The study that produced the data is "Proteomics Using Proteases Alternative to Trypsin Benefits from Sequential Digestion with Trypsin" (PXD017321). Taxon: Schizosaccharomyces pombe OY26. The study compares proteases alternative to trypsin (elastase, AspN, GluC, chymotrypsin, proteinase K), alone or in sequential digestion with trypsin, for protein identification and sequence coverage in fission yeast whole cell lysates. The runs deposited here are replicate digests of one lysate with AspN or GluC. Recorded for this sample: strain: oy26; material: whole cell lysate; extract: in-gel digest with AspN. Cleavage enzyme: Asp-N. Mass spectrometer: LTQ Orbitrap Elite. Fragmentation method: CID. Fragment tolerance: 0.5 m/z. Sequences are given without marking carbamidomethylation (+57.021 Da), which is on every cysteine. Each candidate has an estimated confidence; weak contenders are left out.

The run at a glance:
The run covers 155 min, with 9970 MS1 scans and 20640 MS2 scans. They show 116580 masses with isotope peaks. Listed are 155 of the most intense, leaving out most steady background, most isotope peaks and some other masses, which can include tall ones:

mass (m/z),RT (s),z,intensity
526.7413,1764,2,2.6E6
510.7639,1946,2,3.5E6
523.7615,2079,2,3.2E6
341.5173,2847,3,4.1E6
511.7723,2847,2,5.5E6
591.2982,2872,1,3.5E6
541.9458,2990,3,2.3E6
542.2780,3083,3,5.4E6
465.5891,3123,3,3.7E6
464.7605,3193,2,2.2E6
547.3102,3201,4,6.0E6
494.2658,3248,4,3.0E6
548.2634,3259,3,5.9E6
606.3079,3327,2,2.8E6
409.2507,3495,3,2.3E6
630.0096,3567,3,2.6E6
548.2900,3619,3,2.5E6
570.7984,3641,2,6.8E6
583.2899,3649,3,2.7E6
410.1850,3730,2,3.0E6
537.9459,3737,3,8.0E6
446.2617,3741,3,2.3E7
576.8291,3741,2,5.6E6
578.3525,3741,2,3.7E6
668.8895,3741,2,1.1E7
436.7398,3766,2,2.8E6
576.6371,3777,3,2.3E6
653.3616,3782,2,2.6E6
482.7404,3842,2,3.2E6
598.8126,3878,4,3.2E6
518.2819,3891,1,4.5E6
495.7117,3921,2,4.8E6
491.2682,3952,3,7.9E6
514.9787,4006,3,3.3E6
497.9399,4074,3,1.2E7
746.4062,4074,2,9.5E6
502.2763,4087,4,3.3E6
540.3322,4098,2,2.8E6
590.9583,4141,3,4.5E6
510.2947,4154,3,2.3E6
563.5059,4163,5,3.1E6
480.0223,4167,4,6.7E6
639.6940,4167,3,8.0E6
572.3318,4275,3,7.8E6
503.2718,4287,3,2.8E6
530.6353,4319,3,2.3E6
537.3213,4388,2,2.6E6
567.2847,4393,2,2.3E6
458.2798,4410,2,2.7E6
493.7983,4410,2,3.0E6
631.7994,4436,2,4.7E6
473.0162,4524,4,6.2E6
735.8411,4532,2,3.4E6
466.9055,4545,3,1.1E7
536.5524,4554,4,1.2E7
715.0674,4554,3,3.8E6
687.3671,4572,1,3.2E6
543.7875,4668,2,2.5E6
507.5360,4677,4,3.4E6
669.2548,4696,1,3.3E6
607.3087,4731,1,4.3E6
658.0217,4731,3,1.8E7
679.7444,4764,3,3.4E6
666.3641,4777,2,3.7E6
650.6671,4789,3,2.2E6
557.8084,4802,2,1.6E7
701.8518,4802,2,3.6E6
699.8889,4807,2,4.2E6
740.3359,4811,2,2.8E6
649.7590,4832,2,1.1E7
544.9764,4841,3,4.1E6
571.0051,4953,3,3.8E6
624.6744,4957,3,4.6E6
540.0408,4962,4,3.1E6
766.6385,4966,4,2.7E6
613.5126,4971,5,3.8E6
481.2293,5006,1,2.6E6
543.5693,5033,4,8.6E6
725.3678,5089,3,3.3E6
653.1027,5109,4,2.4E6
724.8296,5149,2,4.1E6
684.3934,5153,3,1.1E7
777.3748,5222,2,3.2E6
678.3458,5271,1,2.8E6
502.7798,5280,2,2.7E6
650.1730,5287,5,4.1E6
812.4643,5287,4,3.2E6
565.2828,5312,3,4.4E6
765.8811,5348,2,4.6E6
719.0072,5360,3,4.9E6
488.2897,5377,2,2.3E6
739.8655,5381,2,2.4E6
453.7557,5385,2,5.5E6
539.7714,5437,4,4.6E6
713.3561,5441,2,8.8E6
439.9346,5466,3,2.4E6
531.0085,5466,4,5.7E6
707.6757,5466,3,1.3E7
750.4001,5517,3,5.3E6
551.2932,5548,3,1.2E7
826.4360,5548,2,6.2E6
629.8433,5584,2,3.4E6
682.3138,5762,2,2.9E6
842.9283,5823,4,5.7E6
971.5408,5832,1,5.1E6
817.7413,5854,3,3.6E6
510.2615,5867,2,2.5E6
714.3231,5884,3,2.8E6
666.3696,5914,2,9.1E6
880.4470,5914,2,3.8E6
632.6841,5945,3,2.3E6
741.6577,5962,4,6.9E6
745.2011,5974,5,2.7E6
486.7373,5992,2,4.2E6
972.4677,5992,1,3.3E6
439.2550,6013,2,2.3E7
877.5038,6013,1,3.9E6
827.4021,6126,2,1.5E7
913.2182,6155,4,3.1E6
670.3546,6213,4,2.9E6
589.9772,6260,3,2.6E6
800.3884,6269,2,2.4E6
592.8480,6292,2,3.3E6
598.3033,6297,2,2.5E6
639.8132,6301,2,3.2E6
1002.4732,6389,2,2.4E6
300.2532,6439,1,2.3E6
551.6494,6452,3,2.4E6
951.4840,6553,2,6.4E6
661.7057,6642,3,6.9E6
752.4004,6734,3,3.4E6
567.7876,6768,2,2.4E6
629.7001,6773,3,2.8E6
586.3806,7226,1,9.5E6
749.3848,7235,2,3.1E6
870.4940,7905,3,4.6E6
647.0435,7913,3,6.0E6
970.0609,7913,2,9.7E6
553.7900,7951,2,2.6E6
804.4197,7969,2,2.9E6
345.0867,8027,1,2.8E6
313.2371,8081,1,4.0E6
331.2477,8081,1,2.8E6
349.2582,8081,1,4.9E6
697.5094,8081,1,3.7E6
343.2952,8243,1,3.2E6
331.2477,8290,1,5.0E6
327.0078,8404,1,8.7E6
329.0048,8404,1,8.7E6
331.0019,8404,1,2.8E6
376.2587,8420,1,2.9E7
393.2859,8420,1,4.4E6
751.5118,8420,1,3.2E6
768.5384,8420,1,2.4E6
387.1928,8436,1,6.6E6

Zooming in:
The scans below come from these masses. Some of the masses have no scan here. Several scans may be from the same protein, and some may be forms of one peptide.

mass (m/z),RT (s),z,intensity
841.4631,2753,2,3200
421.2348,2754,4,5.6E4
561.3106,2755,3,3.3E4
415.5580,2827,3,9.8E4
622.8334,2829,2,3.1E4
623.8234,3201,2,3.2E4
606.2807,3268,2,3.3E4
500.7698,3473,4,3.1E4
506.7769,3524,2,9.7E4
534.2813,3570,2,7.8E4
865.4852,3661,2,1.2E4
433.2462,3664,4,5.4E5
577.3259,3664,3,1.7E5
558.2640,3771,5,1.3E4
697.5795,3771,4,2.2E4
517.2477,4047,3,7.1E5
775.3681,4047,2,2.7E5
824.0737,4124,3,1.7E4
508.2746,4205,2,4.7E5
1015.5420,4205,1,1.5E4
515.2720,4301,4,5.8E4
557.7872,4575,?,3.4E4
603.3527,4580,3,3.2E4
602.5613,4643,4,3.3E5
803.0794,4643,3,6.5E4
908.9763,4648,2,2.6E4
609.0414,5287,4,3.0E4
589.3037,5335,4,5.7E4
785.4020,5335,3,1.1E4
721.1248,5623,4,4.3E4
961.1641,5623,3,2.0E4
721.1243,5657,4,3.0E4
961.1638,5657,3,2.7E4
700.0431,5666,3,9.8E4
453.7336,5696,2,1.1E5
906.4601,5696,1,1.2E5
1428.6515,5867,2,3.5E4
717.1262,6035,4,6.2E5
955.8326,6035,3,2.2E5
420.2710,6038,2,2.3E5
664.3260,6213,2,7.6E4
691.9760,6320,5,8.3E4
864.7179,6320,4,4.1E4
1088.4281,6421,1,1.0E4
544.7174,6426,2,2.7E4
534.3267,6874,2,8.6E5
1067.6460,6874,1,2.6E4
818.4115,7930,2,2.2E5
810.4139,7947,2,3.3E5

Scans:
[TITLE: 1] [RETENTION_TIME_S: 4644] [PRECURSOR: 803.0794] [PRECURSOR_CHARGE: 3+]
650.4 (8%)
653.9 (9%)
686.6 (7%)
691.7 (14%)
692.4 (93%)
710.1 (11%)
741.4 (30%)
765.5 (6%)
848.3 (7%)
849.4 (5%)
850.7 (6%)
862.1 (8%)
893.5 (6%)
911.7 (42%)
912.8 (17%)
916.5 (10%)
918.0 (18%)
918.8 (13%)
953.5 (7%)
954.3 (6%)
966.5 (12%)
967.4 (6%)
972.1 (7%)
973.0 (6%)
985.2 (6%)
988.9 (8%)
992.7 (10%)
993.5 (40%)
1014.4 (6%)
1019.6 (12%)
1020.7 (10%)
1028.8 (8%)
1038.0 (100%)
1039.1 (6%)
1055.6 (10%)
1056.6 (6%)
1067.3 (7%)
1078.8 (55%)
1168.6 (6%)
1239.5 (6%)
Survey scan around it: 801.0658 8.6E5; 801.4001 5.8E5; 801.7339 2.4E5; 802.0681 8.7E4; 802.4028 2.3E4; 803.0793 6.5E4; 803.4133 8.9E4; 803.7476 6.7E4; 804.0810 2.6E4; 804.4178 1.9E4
Peak labels: y6 650.4; y9 1055.6; y10 1168.6; y16++ 918.0; y17++ 953.5; y18++ 988.9; y19++ 1038.0; y20+++ 741.4; b7 710.1; b12 1239.5; b18++ 972.1; b19++ 1028.8; b19-H2O++ 1019.6; y19+++ or b7-H2O 692.4; y9 iso1 1056.6
Top candidate: DAFPAAHVNGCVLYNKGKIVYA (very likely)

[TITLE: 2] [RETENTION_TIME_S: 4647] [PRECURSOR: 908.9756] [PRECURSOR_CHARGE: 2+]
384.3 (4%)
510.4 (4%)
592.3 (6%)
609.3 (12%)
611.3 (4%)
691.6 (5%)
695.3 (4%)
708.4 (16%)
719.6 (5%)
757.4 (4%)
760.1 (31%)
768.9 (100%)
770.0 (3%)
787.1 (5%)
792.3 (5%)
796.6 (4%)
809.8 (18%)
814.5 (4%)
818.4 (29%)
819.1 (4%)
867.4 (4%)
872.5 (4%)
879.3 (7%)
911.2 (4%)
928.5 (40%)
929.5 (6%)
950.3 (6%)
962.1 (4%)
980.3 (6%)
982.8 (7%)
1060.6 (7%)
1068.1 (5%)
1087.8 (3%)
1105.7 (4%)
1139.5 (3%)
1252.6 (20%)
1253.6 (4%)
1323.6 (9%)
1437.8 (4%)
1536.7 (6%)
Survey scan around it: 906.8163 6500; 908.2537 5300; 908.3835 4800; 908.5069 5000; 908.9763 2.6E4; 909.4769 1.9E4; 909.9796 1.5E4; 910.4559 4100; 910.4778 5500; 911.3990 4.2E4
Peak labels: y7 792.3; y10 1060.6; b7 757.4; b8 814.5; b9 928.5; b11 1139.5; b12 1252.6; b13 1323.6; b14 1437.8; b15 1536.7; b15++ 768.9; b16++ 818.4; y8-NH3 872.5; b5-H2O 510.4; b6-H2O 611.3; b15-H2O++ 760.1; b9 iso1 929.5; b12 iso1 1253.6
Top candidate: EVVEATKGNPNIANVVY (near certain)

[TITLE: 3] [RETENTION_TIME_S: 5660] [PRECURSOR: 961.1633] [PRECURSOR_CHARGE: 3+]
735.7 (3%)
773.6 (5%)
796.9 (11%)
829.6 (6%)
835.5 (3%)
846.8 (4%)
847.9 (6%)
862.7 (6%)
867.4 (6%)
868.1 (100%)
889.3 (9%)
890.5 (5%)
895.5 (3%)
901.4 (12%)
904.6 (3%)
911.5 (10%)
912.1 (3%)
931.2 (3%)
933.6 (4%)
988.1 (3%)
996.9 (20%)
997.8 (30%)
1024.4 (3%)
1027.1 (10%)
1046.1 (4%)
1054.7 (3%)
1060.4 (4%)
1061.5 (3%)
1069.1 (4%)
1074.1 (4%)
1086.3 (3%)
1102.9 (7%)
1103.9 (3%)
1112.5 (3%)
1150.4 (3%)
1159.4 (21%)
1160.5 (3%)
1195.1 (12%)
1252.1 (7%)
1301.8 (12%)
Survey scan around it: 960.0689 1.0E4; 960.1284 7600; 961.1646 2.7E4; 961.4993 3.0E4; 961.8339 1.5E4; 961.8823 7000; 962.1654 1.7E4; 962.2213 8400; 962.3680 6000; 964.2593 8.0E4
Peak labels: y8 889.3; y10 1060.4; b16++ 911.5; b18++ 996.9; b21++ 1159.4; b24+++ 868.1; b8-NH3 901.4; b14++ or b22+++ 796.9; y22++ or b22++ 1195.1; y8 iso1 890.5
Top candidate: DHLKPEVVM(+15.99)EVVEATKGNPNIANVVY (very likely)

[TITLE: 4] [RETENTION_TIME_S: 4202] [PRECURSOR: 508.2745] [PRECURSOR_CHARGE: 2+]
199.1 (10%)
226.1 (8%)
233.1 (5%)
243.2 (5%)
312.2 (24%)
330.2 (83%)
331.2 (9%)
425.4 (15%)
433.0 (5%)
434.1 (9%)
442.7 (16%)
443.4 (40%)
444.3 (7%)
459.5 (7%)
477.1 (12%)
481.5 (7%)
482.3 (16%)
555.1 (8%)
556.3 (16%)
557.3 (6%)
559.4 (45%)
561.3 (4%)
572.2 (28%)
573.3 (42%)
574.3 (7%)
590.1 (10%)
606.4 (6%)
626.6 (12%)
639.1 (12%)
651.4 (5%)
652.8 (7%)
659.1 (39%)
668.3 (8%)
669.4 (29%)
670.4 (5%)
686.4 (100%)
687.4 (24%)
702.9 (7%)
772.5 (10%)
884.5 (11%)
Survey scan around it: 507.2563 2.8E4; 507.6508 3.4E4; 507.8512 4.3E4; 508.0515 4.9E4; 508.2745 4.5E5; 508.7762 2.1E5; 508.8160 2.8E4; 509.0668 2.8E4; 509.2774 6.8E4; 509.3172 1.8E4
Peak labels: y2 233.1; y3 330.2; y4 443.4; y7 772.5; b5 573.3; b6 686.4; b8 884.5; y3-H2O 312.2; b2-H2O 226.1; b5-NH3 556.3; b6-H2O 668.3; b6-NH3 669.4; y4 iso1 444.3; b5 iso1 574.3; b6-NH3 iso1 670.4; b6 iso1 687.4
Top candidate: DKTNNLPTL (near certain)

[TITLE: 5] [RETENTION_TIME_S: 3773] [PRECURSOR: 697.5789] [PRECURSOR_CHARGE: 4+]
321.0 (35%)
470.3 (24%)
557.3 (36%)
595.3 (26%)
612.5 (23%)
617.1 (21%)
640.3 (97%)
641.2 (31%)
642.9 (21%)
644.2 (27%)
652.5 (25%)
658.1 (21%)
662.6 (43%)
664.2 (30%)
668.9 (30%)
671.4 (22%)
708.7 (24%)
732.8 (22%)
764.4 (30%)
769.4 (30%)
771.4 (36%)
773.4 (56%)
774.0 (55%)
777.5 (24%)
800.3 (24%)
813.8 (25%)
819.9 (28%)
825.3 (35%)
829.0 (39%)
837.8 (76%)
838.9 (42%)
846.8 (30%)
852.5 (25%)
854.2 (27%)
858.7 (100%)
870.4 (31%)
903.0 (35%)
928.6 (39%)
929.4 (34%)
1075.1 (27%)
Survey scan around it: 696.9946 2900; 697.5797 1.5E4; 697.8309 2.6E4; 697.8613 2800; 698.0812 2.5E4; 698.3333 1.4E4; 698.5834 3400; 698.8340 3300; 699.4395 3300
Peak labels: y4 470.3; y6 640.3; y7 769.4; y10++ 595.3; y11++ 652.5; y12++ 708.7; y13++ 773.4; y14++ 837.8; y22+++ 858.7; b6 658.1; b8 870.4; b10++ 557.3; b14++ 800.3; b16++ 928.6; b8-H2O or y22-H2O+++ 852.5; y6 iso1 641.2
Top candidate: DVVKESPDNEEELNKEYEGIEKGH (near certain)

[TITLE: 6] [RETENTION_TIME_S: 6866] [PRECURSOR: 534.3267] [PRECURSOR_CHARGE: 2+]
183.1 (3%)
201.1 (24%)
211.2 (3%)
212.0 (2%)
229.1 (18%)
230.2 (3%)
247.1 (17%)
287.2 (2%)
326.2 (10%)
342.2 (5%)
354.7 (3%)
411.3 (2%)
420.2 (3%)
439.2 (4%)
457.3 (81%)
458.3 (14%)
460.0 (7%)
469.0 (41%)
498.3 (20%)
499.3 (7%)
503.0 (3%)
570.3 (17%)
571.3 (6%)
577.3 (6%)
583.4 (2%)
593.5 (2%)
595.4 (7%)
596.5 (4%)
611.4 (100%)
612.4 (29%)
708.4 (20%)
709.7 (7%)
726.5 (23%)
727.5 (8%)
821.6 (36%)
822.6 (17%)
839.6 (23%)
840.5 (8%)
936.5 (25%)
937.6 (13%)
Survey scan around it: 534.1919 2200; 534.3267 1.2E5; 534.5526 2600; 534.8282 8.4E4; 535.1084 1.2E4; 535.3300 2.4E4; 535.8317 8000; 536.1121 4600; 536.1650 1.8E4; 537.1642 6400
Peak labels: y2 247.1; y4 457.3; y5 570.3; y6 726.5; y7 839.6; y7++ 420.2; b2 229.1; b4 498.3; b5 611.4; b6 708.4; b7 821.6; b8 936.5; b8++ 469.0; y4-H2O 439.2; b2-H2O 211.2; b5-H2O 593.5; a2 201.1; a5 583.4; y4 iso1 458.3; b4 iso1 499.3; y5 iso1 571.3; b5 iso1 612.4; y6 iso1 727.5; b7 iso1 822.6; y7 iso1 840.5; b8 iso1 937.6
Top candidate: DLIRIPLDL (near certain)

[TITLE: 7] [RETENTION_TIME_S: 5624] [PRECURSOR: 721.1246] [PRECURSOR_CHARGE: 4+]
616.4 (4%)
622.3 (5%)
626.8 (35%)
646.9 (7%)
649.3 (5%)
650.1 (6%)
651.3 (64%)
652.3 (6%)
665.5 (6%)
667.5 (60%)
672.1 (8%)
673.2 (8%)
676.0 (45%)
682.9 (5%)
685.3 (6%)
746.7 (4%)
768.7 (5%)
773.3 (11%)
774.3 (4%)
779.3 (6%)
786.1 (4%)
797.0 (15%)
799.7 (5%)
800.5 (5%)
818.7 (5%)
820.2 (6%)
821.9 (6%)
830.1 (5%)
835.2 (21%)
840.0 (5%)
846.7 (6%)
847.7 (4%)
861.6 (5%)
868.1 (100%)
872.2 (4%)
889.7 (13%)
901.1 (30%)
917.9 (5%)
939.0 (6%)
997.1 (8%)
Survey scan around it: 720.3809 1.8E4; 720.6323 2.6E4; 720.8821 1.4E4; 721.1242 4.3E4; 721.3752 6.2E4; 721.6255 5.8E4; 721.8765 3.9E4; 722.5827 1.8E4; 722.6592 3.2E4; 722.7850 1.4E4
The same neutral mass as scan 3, in a different charge state. Shared peaks include scan 3's b18++, b24+++ and y8.
Peak labels: y8 889.7; b18++ 997.1; b21+++ 773.3; b23+++ 835.2; b24+++ 868.1; b25+++ 901.1; b14++ or b22+++ 797.0
Top candidate: DHLKPEVVM(+15.99)EVVEATKGNPNIANVVY (very likely)

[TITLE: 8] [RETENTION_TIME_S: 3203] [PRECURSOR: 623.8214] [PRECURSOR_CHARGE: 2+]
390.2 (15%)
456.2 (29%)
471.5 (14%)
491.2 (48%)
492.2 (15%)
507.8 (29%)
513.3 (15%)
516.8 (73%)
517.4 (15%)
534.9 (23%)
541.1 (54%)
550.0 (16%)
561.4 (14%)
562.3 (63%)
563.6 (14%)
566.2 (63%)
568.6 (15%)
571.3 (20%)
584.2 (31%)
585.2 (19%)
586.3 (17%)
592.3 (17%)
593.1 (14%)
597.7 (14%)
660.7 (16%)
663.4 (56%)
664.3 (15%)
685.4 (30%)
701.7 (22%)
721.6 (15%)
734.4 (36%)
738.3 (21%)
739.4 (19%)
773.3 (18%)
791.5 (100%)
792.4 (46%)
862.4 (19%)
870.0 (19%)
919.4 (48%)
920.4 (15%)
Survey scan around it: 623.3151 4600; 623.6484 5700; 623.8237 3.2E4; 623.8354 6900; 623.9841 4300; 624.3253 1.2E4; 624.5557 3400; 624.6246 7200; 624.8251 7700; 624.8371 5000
Peak labels: y3 390.2; y4 491.2; y5 562.3; y6 663.4; y7 734.4; y8 791.5; y9 862.4; y10 919.4; y11++ 516.8; b5 456.2; b6 513.3; b7 584.2; b8 685.4; y8-H2O 773.3; b9-H2O 738.3; y4 iso1 492.2; y6 iso1 664.3; y8 iso1 792.4; y10 iso1 920.4
Top candidate: DVIGAGATATTNR (near certain)

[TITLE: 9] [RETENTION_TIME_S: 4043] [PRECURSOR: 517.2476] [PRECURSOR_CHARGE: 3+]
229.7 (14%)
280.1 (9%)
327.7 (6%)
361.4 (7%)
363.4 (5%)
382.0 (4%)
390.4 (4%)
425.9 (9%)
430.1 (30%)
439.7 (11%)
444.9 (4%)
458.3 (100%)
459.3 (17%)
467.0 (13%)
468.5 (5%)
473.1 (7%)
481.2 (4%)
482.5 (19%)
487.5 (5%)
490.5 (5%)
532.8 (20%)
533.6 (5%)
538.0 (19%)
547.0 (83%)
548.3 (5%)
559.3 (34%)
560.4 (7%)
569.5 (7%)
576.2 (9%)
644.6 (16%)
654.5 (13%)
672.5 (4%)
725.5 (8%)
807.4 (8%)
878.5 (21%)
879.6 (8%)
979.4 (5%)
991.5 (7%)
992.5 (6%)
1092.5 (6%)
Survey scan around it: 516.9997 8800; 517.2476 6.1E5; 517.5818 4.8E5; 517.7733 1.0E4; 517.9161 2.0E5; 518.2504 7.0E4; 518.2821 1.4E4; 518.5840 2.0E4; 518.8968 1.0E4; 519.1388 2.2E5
Peak labels: y3 361.4; y4 458.3; y4++ 229.7; y5 559.3; y5++ 280.1; y6 672.5; b6 807.4; b7 878.5; b7++ 439.7; b8 991.5; b9 1092.5; b9++ 547.0; y6-H2O 654.5; y6-H2O++ 327.7; y7-H2O 725.5; y7-H2O++ 363.4; y8-H2O++ 444.9; y11-H2O++ 644.6; b8-H2O++ 487.5; b9-H2O++ 538.0; y4 iso1 459.3; y5 iso1 560.4; b7 iso1 879.6
Top candidate: DEHYVYALTPGRE (near certain)

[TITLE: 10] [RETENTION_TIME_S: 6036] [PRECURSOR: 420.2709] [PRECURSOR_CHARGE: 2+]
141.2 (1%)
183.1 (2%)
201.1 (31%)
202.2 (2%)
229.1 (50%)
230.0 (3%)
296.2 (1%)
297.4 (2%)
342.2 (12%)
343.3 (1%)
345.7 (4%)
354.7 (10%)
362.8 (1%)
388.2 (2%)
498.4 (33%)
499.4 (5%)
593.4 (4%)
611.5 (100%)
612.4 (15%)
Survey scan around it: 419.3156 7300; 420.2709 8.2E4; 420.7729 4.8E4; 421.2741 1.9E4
Compared with scan 6, this peptide measures about 228.11 Da lighter. Moved by the same mass, divided by the ion's charge: scan 6's b8++ to 354.7 (b6++ here), y6 to 498.4 (y4 here), y7 to 611.5 (y5 here).
Peak labels: y4 498.4; y5 611.5; b6++ 354.7; b6-H2O++ 345.7; a2 201.1; b2 or y2 229.1; b3 or y3 342.2; y4 iso1 499.4; y5 iso1 612.4
Top candidate: DLIRIPL (very likely) or DLLRPLL (long shot)
More than one peptide fits the precursor and some of the fragments.

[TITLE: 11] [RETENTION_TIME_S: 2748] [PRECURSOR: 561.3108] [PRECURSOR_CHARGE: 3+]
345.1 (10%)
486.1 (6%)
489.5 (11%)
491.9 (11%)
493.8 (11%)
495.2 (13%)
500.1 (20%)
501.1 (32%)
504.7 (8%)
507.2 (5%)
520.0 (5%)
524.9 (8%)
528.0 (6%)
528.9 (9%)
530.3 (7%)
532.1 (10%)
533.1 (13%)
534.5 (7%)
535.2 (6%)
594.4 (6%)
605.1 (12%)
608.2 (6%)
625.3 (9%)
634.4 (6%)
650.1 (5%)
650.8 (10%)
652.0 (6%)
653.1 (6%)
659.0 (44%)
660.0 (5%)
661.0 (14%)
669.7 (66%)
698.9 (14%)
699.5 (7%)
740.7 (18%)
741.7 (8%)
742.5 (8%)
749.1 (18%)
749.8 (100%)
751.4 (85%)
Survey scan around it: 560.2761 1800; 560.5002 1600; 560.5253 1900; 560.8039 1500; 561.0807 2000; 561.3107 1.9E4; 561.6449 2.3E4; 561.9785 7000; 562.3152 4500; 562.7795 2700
Peak labels: y2 345.1; y9++ 625.3; y10++ 698.9; y11++ 749.8; y11+++ 500.1; b8++ 491.9; b11++ 669.7; b12+++ 501.1
Top candidate: AITFHRKKNLQYY (near certain)

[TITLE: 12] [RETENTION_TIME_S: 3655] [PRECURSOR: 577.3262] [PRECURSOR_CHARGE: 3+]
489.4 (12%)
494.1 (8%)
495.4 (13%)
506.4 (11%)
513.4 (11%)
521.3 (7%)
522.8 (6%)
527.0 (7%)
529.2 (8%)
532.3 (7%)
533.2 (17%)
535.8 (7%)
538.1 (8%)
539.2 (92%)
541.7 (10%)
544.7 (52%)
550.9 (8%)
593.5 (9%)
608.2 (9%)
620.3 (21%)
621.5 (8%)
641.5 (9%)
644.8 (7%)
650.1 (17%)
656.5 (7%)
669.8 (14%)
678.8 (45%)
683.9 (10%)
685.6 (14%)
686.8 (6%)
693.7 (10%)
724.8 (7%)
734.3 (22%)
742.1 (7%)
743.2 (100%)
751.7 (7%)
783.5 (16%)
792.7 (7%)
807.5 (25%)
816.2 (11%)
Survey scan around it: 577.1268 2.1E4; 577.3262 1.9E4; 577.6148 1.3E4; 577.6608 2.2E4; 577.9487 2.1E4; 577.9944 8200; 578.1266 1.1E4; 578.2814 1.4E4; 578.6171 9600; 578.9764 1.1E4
Peak labels: y14+++ 539.2; b4 489.4; b10++ 593.5; b11++ 650.1; b13++ 743.2; y12++ or b12++ 678.8
Top candidate: DMKNVKRLAEIGEKV (near certain)

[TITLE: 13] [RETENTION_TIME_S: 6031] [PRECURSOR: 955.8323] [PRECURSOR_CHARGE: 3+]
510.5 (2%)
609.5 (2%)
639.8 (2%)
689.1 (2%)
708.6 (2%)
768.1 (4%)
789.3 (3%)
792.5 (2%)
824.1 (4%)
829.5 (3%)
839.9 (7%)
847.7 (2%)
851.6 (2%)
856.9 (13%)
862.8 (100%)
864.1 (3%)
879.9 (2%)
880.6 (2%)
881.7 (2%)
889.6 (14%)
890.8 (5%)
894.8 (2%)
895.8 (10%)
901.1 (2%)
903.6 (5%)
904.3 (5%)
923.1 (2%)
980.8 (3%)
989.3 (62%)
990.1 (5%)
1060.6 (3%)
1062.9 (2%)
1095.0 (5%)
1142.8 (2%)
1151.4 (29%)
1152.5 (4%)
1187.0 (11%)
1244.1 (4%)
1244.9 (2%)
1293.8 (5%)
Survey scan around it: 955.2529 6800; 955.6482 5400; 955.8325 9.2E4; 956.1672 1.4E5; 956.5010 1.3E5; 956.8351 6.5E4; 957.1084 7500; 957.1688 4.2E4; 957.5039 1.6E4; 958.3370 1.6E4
Against scan 3, this peptide measures about 15.99 Da lighter. Shared peaks include scan 3's y8 and y10. Moved by the same mass, divided by the ion's charge: scan 3's b16++ to 903.6, b18++ to 989.3, b21++ to 1151.4, b24+++ to 862.8.
Peak labels: y8 889.6; y10 1060.6; b16++ 903.6; b18++ 989.3; b21++ 1151.4; b24+++ 862.8; b25+++ 895.8; b17-H2O++ 923.1; b24-H2O+++ or b24-NH3+++ 856.9; y22++ or b22++ 1187.0; y8 iso1 890.8
Top candidate: DHLKPEVVMEVVEATKGNPNIANVVY (very likely)

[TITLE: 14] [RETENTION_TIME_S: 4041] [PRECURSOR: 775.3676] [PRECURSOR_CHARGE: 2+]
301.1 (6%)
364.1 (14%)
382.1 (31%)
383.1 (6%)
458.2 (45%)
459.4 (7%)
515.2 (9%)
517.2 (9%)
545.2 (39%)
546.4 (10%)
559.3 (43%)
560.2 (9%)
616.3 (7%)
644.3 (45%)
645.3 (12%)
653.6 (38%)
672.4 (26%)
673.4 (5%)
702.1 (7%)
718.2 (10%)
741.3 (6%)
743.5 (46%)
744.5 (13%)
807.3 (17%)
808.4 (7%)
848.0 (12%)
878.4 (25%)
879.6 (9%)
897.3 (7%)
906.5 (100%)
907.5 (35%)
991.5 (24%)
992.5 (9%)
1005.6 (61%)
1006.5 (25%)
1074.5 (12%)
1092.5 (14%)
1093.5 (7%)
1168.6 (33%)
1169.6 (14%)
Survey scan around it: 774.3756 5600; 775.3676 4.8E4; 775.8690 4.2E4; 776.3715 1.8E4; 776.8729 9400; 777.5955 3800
The same neutral mass as scan 9, in a different charge state and at about the same time. Recurring here: that scan's b6, b7, b8, b9, y4, y5 and y6.
Peak labels: y4 458.2; y5 559.3; y6 672.4; y7 743.5; y8 906.5; y9 1005.6; y10 1168.6; y11++ 653.6; y12++ 718.2; b3 382.1; b4 545.2; b5 644.3; b6 807.3; b7 878.4; b8 991.5; b9 1092.5; b12++ 702.1; b3-H2O 364.1; b9-H2O 1074.5; a4 517.2; a5 616.3; b3 iso1 383.1; y4 iso1 459.4; b4 iso1 546.4; y5 iso1 560.2; b5 iso1 645.3; y6 iso1 673.4; y7 iso1 744.5; b6 iso1 808.4; y8 iso1 907.5; b8 iso1 992.5; y9 iso1 1006.5; b9 iso1 1093.5; y10 iso1 1169.6
Top candidate: DEHYVYALTPGRE (near certain)

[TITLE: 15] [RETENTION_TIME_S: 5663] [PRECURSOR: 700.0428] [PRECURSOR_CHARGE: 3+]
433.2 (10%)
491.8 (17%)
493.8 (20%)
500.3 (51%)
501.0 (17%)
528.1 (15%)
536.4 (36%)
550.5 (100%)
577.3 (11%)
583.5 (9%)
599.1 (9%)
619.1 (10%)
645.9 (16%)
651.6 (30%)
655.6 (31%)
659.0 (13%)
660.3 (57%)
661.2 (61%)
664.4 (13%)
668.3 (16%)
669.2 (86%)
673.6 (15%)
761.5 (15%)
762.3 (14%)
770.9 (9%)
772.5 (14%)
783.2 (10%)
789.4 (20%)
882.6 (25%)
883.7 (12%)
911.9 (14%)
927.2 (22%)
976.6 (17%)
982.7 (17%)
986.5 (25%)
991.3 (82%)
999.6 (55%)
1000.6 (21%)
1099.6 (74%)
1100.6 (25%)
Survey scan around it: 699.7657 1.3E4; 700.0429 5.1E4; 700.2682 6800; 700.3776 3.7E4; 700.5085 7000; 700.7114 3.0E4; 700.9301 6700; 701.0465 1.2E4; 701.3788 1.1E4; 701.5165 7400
Peak labels: y5 577.3; y7 789.4; y9 999.6; y9++ 500.3; b5 583.5; b8 986.5; b8++ 493.8; b9 1099.6; b9++ 550.5; b10++ 599.1; b11++ 655.6; b13++ 761.5; b16++ 927.2; b17++ 991.3; b17+++ 661.2; y7-NH3 772.5; y9 iso1 1000.6; b9 iso1 1100.6
Top candidate: DLVRVCENIPIVLCGNKV (very likely)

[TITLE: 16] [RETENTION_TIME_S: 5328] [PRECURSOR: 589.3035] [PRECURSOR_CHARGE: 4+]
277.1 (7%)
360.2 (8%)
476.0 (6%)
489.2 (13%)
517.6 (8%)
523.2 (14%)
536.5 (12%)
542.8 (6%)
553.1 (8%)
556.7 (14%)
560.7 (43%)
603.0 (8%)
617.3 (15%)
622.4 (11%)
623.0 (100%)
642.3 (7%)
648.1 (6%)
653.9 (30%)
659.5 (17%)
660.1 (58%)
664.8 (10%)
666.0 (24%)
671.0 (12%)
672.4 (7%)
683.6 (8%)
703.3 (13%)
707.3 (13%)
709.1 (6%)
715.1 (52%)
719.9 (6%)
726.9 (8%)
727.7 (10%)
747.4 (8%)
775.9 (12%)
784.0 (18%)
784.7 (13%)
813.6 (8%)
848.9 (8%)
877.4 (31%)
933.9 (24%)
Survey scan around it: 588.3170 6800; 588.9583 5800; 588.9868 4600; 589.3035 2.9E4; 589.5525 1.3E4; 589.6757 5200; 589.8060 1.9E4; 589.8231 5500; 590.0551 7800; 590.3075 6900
Peak labels: y6 813.6; y7++ 476.0; y11++ 726.9; y12++ 784.0; y12+++ 523.2; y13++ 848.9; y14++ 877.4; y15++ 933.9; y15+++ 623.0; y16+++ 666.0; y17+++ 715.1; y18+++ 747.4; b3 360.2; b4 489.2; b12++ 703.3
Top candidate: DPFELGENFNLKHYLRAYK (near certain)

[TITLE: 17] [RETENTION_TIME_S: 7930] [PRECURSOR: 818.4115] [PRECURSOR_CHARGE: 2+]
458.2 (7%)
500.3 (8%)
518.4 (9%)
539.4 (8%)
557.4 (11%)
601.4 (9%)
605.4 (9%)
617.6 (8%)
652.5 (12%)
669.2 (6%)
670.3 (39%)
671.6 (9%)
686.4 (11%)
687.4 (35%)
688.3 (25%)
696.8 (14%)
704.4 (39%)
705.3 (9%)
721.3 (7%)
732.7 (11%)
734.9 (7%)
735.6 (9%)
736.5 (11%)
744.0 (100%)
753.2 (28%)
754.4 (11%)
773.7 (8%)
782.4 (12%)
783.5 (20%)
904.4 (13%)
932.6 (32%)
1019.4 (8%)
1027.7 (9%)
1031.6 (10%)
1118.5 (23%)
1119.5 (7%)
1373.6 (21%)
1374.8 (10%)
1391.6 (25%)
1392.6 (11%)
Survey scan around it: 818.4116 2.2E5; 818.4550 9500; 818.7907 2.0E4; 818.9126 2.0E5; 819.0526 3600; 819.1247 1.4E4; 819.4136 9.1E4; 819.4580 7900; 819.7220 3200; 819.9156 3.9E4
Peak labels: y5 518.4; y6 617.6; y7 732.7; y9 932.6; y10 1031.6; b4 458.2; b5 605.4; b6 704.4; b8 904.4; b9 1019.4; b10 1118.5; b13 1391.6; y5-H2O 500.3; b6-H2O 686.4; b6-NH3 687.4; b13-H2O 1373.6; b6 iso1 705.3; b10 iso1 1119.5; b13-H2O iso1 1374.8; b13 iso1 1392.6
Top candidate: DTLQM(+15.99)VISDVDGTLL (near certain)

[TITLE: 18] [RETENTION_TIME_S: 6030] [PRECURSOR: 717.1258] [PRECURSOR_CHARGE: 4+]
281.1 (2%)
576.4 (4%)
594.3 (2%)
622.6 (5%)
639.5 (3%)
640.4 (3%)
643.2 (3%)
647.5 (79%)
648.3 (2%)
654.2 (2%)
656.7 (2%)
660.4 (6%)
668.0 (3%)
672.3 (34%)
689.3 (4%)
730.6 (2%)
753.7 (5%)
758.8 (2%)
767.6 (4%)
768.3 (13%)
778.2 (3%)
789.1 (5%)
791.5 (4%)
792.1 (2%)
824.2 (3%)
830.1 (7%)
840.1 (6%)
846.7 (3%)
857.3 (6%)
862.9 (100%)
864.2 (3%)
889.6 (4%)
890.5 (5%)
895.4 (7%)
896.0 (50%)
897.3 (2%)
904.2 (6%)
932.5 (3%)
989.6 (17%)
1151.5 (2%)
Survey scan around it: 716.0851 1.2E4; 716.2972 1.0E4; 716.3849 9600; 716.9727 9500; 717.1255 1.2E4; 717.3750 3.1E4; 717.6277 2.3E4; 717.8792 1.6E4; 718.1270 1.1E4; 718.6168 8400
Peak labels: y2 281.1; y8 889.6; b11++ 639.5; b14++ 789.1; b24+++ 862.9; y6-H2O 660.4; a8 890.5; y13-H2O++ or y13-NH3++ 672.3
Top candidate: DHLKPEVVMEVVEATKGNPNIANVVY (very likely)

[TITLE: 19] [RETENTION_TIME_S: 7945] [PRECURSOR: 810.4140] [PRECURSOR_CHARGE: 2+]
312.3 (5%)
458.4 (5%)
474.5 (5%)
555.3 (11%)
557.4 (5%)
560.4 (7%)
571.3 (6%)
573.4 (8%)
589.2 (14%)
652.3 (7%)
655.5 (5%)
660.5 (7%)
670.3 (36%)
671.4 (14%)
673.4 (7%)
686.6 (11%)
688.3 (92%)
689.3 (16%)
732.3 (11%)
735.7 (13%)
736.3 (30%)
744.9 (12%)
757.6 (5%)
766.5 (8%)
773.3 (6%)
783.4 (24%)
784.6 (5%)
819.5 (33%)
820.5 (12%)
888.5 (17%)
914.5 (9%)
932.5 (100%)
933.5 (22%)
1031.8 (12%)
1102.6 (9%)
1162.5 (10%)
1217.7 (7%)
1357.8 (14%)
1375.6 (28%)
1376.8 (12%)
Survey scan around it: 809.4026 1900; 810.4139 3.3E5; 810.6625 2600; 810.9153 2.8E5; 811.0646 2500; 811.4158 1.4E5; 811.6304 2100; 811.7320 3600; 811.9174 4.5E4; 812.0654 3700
Compared with scan 17, the neutral mass is about 16.00 Da lighter. Shared peaks include that scan's b4, y7 and y9. Shifted by that mass: scan 17's b5 to 589.2, b6 to 688.3, b8 to 888.5, b10 to 1102.6, b13 to 1375.6.
Peak labels: y7 732.3; y8 819.5; y9 932.5; y11 1162.5; b4 458.4; b5 589.2; b6 688.3; b8 888.5; b10 1102.6; b11 1217.7; b13 1375.6; y9-H2O 914.5; b3-H2O 312.3; b5-H2O 571.3; b6-H2O 670.3; b7-H2O 783.4; b6-H2O iso1 671.4; b6 iso1 689.3; b7-H2O iso1 784.6; y8 iso1 820.5; y9 iso1 933.5; b13 iso1 1376.8
Top candidate: DTLQMVISDVDGTLL (near certain)

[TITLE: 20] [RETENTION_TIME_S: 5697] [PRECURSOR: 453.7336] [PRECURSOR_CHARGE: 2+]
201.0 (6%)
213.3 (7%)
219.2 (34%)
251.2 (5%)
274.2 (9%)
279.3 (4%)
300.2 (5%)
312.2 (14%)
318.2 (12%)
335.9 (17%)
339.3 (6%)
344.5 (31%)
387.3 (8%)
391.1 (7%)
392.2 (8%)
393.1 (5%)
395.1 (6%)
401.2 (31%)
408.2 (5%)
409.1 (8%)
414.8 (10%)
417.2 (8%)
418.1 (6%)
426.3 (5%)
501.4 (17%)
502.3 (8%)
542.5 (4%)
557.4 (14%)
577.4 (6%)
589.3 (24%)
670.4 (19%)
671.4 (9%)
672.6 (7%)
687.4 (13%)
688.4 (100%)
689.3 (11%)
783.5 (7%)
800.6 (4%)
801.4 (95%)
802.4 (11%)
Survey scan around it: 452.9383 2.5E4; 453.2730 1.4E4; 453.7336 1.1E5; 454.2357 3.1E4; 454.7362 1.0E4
Relative to scan 19, this peptide measures about 713.36 Da lighter. The peaks in common include scan 19's b5 and b6. Shifted by that mass: that scan's y9 to 219.2 (y2 here).
Peak labels: y2 219.2; y3 318.2; y5 577.4; b5 589.3; b6 688.4; b7 801.4; y3-H2O 300.2; b3-H2O 312.2; b6-H2O 670.4; b7-H2O 783.5; b6 iso1 689.3; b7 iso1 802.4
Top candidate: DTLQMVIS (near certain)

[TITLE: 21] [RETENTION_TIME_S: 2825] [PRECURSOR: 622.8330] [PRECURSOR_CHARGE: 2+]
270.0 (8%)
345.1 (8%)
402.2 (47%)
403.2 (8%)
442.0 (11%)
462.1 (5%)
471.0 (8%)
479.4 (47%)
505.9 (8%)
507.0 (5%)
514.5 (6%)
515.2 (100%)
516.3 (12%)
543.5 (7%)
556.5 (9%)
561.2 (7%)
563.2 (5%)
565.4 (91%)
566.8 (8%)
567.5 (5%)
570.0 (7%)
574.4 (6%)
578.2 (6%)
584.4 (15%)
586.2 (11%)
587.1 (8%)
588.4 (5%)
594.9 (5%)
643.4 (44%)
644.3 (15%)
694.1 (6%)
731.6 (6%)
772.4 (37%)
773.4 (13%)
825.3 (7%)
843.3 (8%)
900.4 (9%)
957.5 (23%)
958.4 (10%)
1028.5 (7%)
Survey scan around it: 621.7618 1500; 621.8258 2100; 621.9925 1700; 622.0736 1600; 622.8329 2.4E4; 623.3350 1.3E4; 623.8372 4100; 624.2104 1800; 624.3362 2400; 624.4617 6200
Peak labels: y4 402.2; y5 515.2; y6 643.4; y7 772.4; y8 900.4; y9 957.5; y10 1028.5; y11++ 565.4; b8 843.3; y10-H2O++ 505.9; y11-H2O++ 556.5; b3-H2O 270.0; b8-H2O 825.3; y9++ or b10++ 479.4; y4 iso1 403.2; y5 iso1 516.3; y6 iso1 644.3; y7 iso1 773.4; y9 iso1 958.4
Top candidate: DTAGQEKLGGLR (near certain)

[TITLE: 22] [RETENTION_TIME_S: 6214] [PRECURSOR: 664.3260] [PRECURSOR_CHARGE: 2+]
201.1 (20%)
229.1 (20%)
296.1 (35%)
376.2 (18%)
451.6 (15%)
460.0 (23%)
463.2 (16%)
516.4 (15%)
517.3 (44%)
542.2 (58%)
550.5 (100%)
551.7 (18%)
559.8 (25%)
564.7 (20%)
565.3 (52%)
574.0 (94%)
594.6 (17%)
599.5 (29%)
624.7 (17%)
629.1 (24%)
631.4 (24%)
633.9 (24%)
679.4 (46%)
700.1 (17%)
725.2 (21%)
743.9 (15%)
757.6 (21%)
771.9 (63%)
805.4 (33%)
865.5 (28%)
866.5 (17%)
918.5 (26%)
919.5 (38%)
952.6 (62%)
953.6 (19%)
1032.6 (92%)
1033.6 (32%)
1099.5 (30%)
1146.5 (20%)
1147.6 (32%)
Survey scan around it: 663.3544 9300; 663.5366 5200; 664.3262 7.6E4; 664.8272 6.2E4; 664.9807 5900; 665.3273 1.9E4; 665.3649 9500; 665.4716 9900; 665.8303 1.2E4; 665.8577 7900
Peak labels: y2 296.1; y5 679.4; y6 865.5; y7 952.6; y8 1099.5; y8++ 550.5; b2 229.1; b3 376.2; b4 463.2; b6 805.4; b7 919.5; b8 1032.6; b9 1146.5; b9++ 574.0; a2 201.1; y6 iso1 866.5; y7 iso1 953.6; b8 iso1 1033.6
Top candidate: DIFSWRNLNY (near certain)

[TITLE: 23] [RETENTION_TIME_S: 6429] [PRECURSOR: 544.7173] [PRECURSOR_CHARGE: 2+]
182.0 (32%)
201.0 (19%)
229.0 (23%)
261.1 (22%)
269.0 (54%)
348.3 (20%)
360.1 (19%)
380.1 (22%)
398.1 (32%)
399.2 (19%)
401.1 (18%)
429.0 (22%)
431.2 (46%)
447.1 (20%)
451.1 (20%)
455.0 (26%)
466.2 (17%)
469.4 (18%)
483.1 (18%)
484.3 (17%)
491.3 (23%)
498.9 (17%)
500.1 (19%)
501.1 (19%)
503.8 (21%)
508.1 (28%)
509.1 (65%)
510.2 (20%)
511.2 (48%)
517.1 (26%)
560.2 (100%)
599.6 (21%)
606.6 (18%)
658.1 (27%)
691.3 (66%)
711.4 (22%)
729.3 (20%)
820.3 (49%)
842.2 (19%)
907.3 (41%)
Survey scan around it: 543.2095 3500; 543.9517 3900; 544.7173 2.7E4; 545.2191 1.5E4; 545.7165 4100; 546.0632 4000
Peak labels: y1 182.0; y2 269.0; y3 398.1; y5 658.1; y6 729.3; b2 229.0; b3 360.1; b4 431.2; b5 560.2; b6 691.3; b7 820.3; b8 907.3; y3-H2O 380.1; y7-H2O 842.2; a2 201.0
Top candidate: DLMAEMESY (near certain)

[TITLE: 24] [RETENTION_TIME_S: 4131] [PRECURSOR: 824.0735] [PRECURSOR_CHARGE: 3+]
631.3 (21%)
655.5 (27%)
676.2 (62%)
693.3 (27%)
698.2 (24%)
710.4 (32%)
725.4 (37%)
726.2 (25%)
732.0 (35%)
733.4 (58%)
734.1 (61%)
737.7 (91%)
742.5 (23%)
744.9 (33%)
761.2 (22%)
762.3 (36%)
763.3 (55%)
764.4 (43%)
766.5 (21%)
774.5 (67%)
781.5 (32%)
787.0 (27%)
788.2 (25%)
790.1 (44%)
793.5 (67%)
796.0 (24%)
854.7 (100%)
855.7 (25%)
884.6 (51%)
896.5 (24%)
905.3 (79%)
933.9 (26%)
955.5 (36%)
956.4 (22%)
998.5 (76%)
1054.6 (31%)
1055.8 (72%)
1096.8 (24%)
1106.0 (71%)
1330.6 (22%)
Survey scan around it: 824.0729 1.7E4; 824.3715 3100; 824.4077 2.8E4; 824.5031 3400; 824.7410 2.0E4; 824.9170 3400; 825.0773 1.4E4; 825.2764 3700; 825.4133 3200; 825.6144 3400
Peak labels: y8 763.3; y13 1330.6; y16++ 787.0; y23+++ 762.3; b7 655.5; b10 955.5; b14++ 676.2; b15++ 733.4; b16++ 790.1; b17++ 854.7; b18++ 905.3; b19++ 933.9; b22++ 1106.0; b22+++ 737.7; b22-H2O++ 1096.8; b10 iso1 956.4
Top candidate: DAVKAAVNEGGKPLDLETGQDTQGG (near certain)

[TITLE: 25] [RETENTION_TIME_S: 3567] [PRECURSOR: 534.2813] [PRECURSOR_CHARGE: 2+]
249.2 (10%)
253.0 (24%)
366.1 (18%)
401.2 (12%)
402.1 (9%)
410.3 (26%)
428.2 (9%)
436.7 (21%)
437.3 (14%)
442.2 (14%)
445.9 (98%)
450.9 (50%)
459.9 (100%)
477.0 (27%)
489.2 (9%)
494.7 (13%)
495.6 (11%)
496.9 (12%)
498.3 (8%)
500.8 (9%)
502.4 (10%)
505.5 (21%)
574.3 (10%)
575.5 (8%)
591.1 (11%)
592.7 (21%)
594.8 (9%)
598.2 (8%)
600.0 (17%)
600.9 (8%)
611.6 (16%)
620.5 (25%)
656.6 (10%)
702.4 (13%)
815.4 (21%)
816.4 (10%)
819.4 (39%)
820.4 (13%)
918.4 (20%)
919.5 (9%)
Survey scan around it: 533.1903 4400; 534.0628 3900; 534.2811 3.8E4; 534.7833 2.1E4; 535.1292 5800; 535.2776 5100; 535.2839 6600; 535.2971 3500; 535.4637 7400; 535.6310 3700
Peak labels: y2 249.2; y6 702.4; y7 815.4; b2 253.0; b3 366.1; b5 591.1; b7 819.4; b8 918.4; b8++ 459.9; b8-H2O++ 450.9; y5 or b5-NH3 574.3; y7 iso1 816.4; b7 iso1 820.4; b8 iso1 919.5
Top candidate: DHLKPEVVM (near certain)

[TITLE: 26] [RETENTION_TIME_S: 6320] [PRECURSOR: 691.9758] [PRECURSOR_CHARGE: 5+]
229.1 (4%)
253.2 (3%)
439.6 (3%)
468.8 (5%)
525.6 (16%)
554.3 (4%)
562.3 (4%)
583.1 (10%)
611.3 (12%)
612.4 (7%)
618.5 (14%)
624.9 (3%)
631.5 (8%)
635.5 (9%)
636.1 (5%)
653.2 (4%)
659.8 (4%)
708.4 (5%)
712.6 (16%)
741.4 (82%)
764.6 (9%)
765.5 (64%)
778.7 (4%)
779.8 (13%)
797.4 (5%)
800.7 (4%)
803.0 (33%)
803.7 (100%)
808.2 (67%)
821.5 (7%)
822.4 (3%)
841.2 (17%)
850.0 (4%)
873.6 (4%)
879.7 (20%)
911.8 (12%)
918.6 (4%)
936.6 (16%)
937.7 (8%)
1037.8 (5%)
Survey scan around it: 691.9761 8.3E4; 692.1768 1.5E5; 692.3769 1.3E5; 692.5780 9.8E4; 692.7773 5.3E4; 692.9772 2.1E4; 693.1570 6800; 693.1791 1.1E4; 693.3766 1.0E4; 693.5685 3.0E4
Compared with scan 6, this peptide measures about 2388.20 Da heavier. Shared peaks include scan 6's b2, b5, b6, b7, b8 and b8++.
Peak labels: y2 253.2; y17+++ 636.1; y18+++ 659.8; y19++ 1037.8; y20+++ 741.4; b2 229.1; b5 611.3; b6 708.4; b7 821.5; b8 936.6; b8++ 468.8; b9++ 525.6; b10++ 583.1; b11++ 618.5; y23+++ or y15-NH3++ 841.2; b7 iso1 822.4; b8 iso1 937.7
Top candidate: DLIRIPLDLDAFPAAHVNGCVLYNKGKIVYA (near certain)

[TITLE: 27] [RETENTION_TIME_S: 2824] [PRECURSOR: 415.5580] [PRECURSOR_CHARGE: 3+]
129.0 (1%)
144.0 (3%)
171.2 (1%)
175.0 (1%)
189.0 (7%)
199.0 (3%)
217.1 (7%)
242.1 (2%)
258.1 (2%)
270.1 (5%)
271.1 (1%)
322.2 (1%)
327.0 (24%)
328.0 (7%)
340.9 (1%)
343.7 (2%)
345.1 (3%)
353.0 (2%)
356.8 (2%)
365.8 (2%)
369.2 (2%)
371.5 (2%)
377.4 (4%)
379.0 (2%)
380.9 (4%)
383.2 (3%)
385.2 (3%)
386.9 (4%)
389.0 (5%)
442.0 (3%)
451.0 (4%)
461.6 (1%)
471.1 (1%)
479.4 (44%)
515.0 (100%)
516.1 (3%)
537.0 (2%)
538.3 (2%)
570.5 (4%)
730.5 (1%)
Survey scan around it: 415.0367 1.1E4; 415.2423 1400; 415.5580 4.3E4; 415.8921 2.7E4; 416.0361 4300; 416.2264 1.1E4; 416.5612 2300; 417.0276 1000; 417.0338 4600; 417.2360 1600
Peak labels: y7++ 386.9; y10++ 515.0; b2 217.1; y4-NH3 385.2; b2-H2O 199.0; b4-H2O 327.0; a2 189.0; y9++ or b10++ 479.4
Top candidate: DTAGQEKLGGLR (near certain)

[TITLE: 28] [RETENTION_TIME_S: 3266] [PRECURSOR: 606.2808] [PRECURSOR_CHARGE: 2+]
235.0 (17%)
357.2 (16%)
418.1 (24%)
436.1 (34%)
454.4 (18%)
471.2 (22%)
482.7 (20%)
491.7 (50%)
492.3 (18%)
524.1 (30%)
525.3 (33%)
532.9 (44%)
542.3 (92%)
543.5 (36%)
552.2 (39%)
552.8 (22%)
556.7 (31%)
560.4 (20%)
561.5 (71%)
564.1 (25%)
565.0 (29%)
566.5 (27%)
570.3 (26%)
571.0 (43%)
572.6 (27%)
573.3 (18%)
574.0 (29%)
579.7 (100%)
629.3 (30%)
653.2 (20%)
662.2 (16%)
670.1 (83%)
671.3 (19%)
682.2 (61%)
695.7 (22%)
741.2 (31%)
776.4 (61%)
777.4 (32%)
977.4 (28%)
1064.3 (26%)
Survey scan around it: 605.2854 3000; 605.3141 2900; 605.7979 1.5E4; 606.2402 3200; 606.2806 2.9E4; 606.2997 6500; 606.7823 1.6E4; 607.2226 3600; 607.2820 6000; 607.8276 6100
Peak labels: y2 235.0; y4 436.1; y6 670.1; y7 741.2; b3 357.2; b4 471.2; b5 542.3; b6 629.3; b7 776.4; b9 977.4; b10 1064.3; b10++ 532.9; y4-H2O 418.1; y6-NH3 653.2; b5 iso1 543.5; b7 iso1 777.4
Top candidate: DKINASFSNSE (near certain)

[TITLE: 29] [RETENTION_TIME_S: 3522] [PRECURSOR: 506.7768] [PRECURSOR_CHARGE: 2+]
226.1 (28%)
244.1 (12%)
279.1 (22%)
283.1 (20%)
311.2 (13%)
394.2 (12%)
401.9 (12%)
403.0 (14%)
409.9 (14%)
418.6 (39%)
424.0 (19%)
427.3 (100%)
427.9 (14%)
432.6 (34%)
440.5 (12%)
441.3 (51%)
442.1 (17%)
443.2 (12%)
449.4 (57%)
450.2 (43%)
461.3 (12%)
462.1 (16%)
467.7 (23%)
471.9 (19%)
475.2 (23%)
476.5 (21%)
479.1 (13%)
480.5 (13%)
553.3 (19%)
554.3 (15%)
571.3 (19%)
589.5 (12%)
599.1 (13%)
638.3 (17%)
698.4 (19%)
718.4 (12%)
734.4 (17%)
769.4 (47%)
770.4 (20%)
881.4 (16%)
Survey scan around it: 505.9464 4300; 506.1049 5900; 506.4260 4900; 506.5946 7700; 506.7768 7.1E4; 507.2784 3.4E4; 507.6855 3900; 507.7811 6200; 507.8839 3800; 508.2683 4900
Peak labels: y2 279.1; y5 698.4; y6 769.4; y7++ 449.4; b2 244.1; b5 571.3; b6 734.4; b7 881.4; b7++ 441.3; b2-H2O 226.1; b5-H2O 553.3; y6 iso1 770.4
Top candidate: DKAKQYFL (near certain)

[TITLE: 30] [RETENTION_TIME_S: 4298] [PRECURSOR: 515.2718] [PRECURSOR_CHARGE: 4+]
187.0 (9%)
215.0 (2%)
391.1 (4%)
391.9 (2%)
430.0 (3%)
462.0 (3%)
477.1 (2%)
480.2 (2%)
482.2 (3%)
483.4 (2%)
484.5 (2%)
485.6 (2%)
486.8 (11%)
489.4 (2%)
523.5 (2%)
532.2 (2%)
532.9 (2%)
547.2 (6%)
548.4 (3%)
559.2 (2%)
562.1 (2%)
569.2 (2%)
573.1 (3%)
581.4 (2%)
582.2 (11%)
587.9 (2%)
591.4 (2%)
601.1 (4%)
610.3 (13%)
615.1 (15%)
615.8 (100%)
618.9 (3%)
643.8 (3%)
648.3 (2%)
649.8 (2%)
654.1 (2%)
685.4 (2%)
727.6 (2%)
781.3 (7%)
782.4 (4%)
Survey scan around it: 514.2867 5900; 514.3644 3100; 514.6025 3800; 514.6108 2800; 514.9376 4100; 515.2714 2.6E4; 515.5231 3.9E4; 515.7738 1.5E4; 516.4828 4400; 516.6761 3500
Peak labels: y3 547.2; y5 781.3; y14+++ 615.8; b5 559.2; b9++ 532.9; a2 187.0; y3 iso1 548.4; y5 iso1 782.4
Top candidate: DVTSRITYKNVPHWWR (near certain)

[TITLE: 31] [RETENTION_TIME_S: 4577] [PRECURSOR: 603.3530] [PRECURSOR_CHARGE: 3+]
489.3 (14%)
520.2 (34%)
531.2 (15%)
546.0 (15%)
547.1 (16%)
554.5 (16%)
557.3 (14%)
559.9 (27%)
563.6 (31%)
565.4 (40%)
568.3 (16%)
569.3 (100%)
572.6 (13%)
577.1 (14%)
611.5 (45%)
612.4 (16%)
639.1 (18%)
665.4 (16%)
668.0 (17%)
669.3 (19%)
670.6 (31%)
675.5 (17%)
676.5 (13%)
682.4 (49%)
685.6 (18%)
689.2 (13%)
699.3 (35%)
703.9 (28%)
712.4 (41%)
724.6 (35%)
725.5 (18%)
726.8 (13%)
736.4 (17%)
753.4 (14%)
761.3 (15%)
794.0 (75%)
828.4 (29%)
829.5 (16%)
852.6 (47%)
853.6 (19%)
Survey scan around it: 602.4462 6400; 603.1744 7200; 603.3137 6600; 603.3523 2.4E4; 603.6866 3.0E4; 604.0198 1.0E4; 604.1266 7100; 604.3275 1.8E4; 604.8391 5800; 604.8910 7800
Peak labels: y8 828.4; y15+++ 565.4; b5 611.5; b6 724.6; b7 852.6; y5-H2O 568.3; y7-H2O 753.4; y13++ or b13++ 712.4; b5 iso1 612.4; b6 iso1 725.5; y8 iso1 829.5; b7 iso1 853.6
Top candidate: DRLLLLQKGGKTVYFG (very likely)

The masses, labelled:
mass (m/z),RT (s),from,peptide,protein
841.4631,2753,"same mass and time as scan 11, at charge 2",AITFHRKKNLQYY,spi1
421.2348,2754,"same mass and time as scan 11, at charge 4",AITFHRKKNLQYY,spi1
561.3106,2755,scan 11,AITFHRKKNLQYY,spi1
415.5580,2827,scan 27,DTAGQEKLGGLR,spi1
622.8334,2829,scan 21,DTAGQEKLGGLR,spi1
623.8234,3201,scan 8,DVIGAGATATTNR,bfr1
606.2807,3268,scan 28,DKINASFSNSE,bfr1
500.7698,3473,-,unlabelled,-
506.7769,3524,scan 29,DKAKQYFL,bfr1
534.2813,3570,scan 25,DHLKPEVVM,SPAC25B8.12c
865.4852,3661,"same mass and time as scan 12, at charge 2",DMKNVKRLAEIGEKV,SPAC25B8.12c
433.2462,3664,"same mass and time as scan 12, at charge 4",DMKNVKRLAEIGEKV,SPAC25B8.12c
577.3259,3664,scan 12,DMKNVKRLAEIGEKV,SPAC25B8.12c
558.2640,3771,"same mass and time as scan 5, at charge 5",DVVKESPDNEEELNKEYEGIEKGH,bfr1
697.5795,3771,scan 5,DVVKESPDNEEELNKEYEGIEKGH,bfr1
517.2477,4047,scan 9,DEHYVYALTPGRE,SPAC25B8.12c
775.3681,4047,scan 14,DEHYVYALTPGRE,SPAC25B8.12c
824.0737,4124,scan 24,DAVKAAVNEGGKPLDLETGQDTQGG,bfr1
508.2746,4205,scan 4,DKTNNLPTL,SPAC25B8.12c
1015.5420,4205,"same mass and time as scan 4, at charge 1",DKTNNLPTL,SPAC25B8.12c
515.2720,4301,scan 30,DVTSRITYKNVPHWWR,spi1
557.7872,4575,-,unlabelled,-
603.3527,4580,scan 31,DRLLLLQKGGKTVYFG,bfr1
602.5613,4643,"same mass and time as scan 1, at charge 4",DAFPAAHVNGCVLYNKGKIVYA,SPAC25B8.12c
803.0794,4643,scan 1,DAFPAAHVNGCVLYNKGKIVYA,SPAC25B8.12c
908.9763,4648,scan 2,EVVEATKGNPNIANVVY,SPAC25B8.12c
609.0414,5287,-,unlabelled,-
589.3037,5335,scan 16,DPFELGENFNLKHYLRAYK,bfr1
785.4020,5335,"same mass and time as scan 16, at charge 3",DPFELGENFNLKHYLRAYK,bfr1
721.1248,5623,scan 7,DHLKPEVVM(+15.99)EVVEATKGNPNIANVVY,SPAC25B8.12c
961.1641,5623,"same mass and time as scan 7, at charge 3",DHLKPEVVM(+15.99)EVVEATKGNPNIANVVY,SPAC25B8.12c
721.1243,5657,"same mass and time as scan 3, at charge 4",DHLKPEVVM(+15.99)EVVEATKGNPNIANVVY,SPAC25B8.12c
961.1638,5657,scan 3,DHLKPEVVM(+15.99)EVVEATKGNPNIANVVY,SPAC25B8.12c
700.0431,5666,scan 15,DLVRVCENIPIVLCGNKV,spi1
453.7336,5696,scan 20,DTLQMVIS,SPAC25B8.12c
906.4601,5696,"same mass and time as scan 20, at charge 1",DTLQMVIS,SPAC25B8.12c
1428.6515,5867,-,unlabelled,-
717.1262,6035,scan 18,DHLKPEVVMEVVEATKGNPNIANVVY,SPAC25B8.12c
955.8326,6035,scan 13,DHLKPEVVMEVVEATKGNPNIANVVY,SPAC25B8.12c
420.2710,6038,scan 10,DLIRIPL,SPAC25B8.12c
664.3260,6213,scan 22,DIFSWRNLNY,bfr1
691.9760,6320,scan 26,DLIRIPLDLDAFPAAHVNGCVLYNKGKIVYA,SPAC25B8.12c
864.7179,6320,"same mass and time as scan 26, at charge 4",DLIRIPLDLDAFPAAHVNGCVLYNKGKIVYA,SPAC25B8.12c
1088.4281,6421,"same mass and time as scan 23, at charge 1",DLMAEMESY,bfr1
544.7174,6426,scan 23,DLMAEMESY,bfr1
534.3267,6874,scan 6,DLIRIPLDL,SPAC25B8.12c
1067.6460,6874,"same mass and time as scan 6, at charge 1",DLIRIPLDL,SPAC25B8.12c
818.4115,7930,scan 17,DTLQM(+15.99)VISDVDGTLL,SPAC25B8.12c
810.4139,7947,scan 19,DTLQMVISDVDGTLL,SPAC25B8.12c

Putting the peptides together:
- Scans 1, 2, 3, 4, 6, 7, 9, 10, 12, 13, 14, 17, 18, 19, 20, 25 and 26: 12 peptides of Uncharacterized hydrolase C25B8.12c (SPAC25B8.12c, Q9UTA6). These scans cover residues 5-28 and 66-150 of its 303 residues.
- Scans 5, 8, 16, 22, 23, 24, 28, 29 and 31: 9 peptides of Brefeldin A resistance protein (bfr1, P41820). These scans cover residues 102-120, 395-402, 456-464, 831-889, 1092-1107, 1140-1152 and 1172-1182 of its 1530 residues.
- Scans 11, 15, 21, 27 and 30: 4 peptides of GTP-binding nuclear protein spi1 (spi1, P28748). These scans cover residues 64-75, 90-123 and 134-146 of its 216 residues.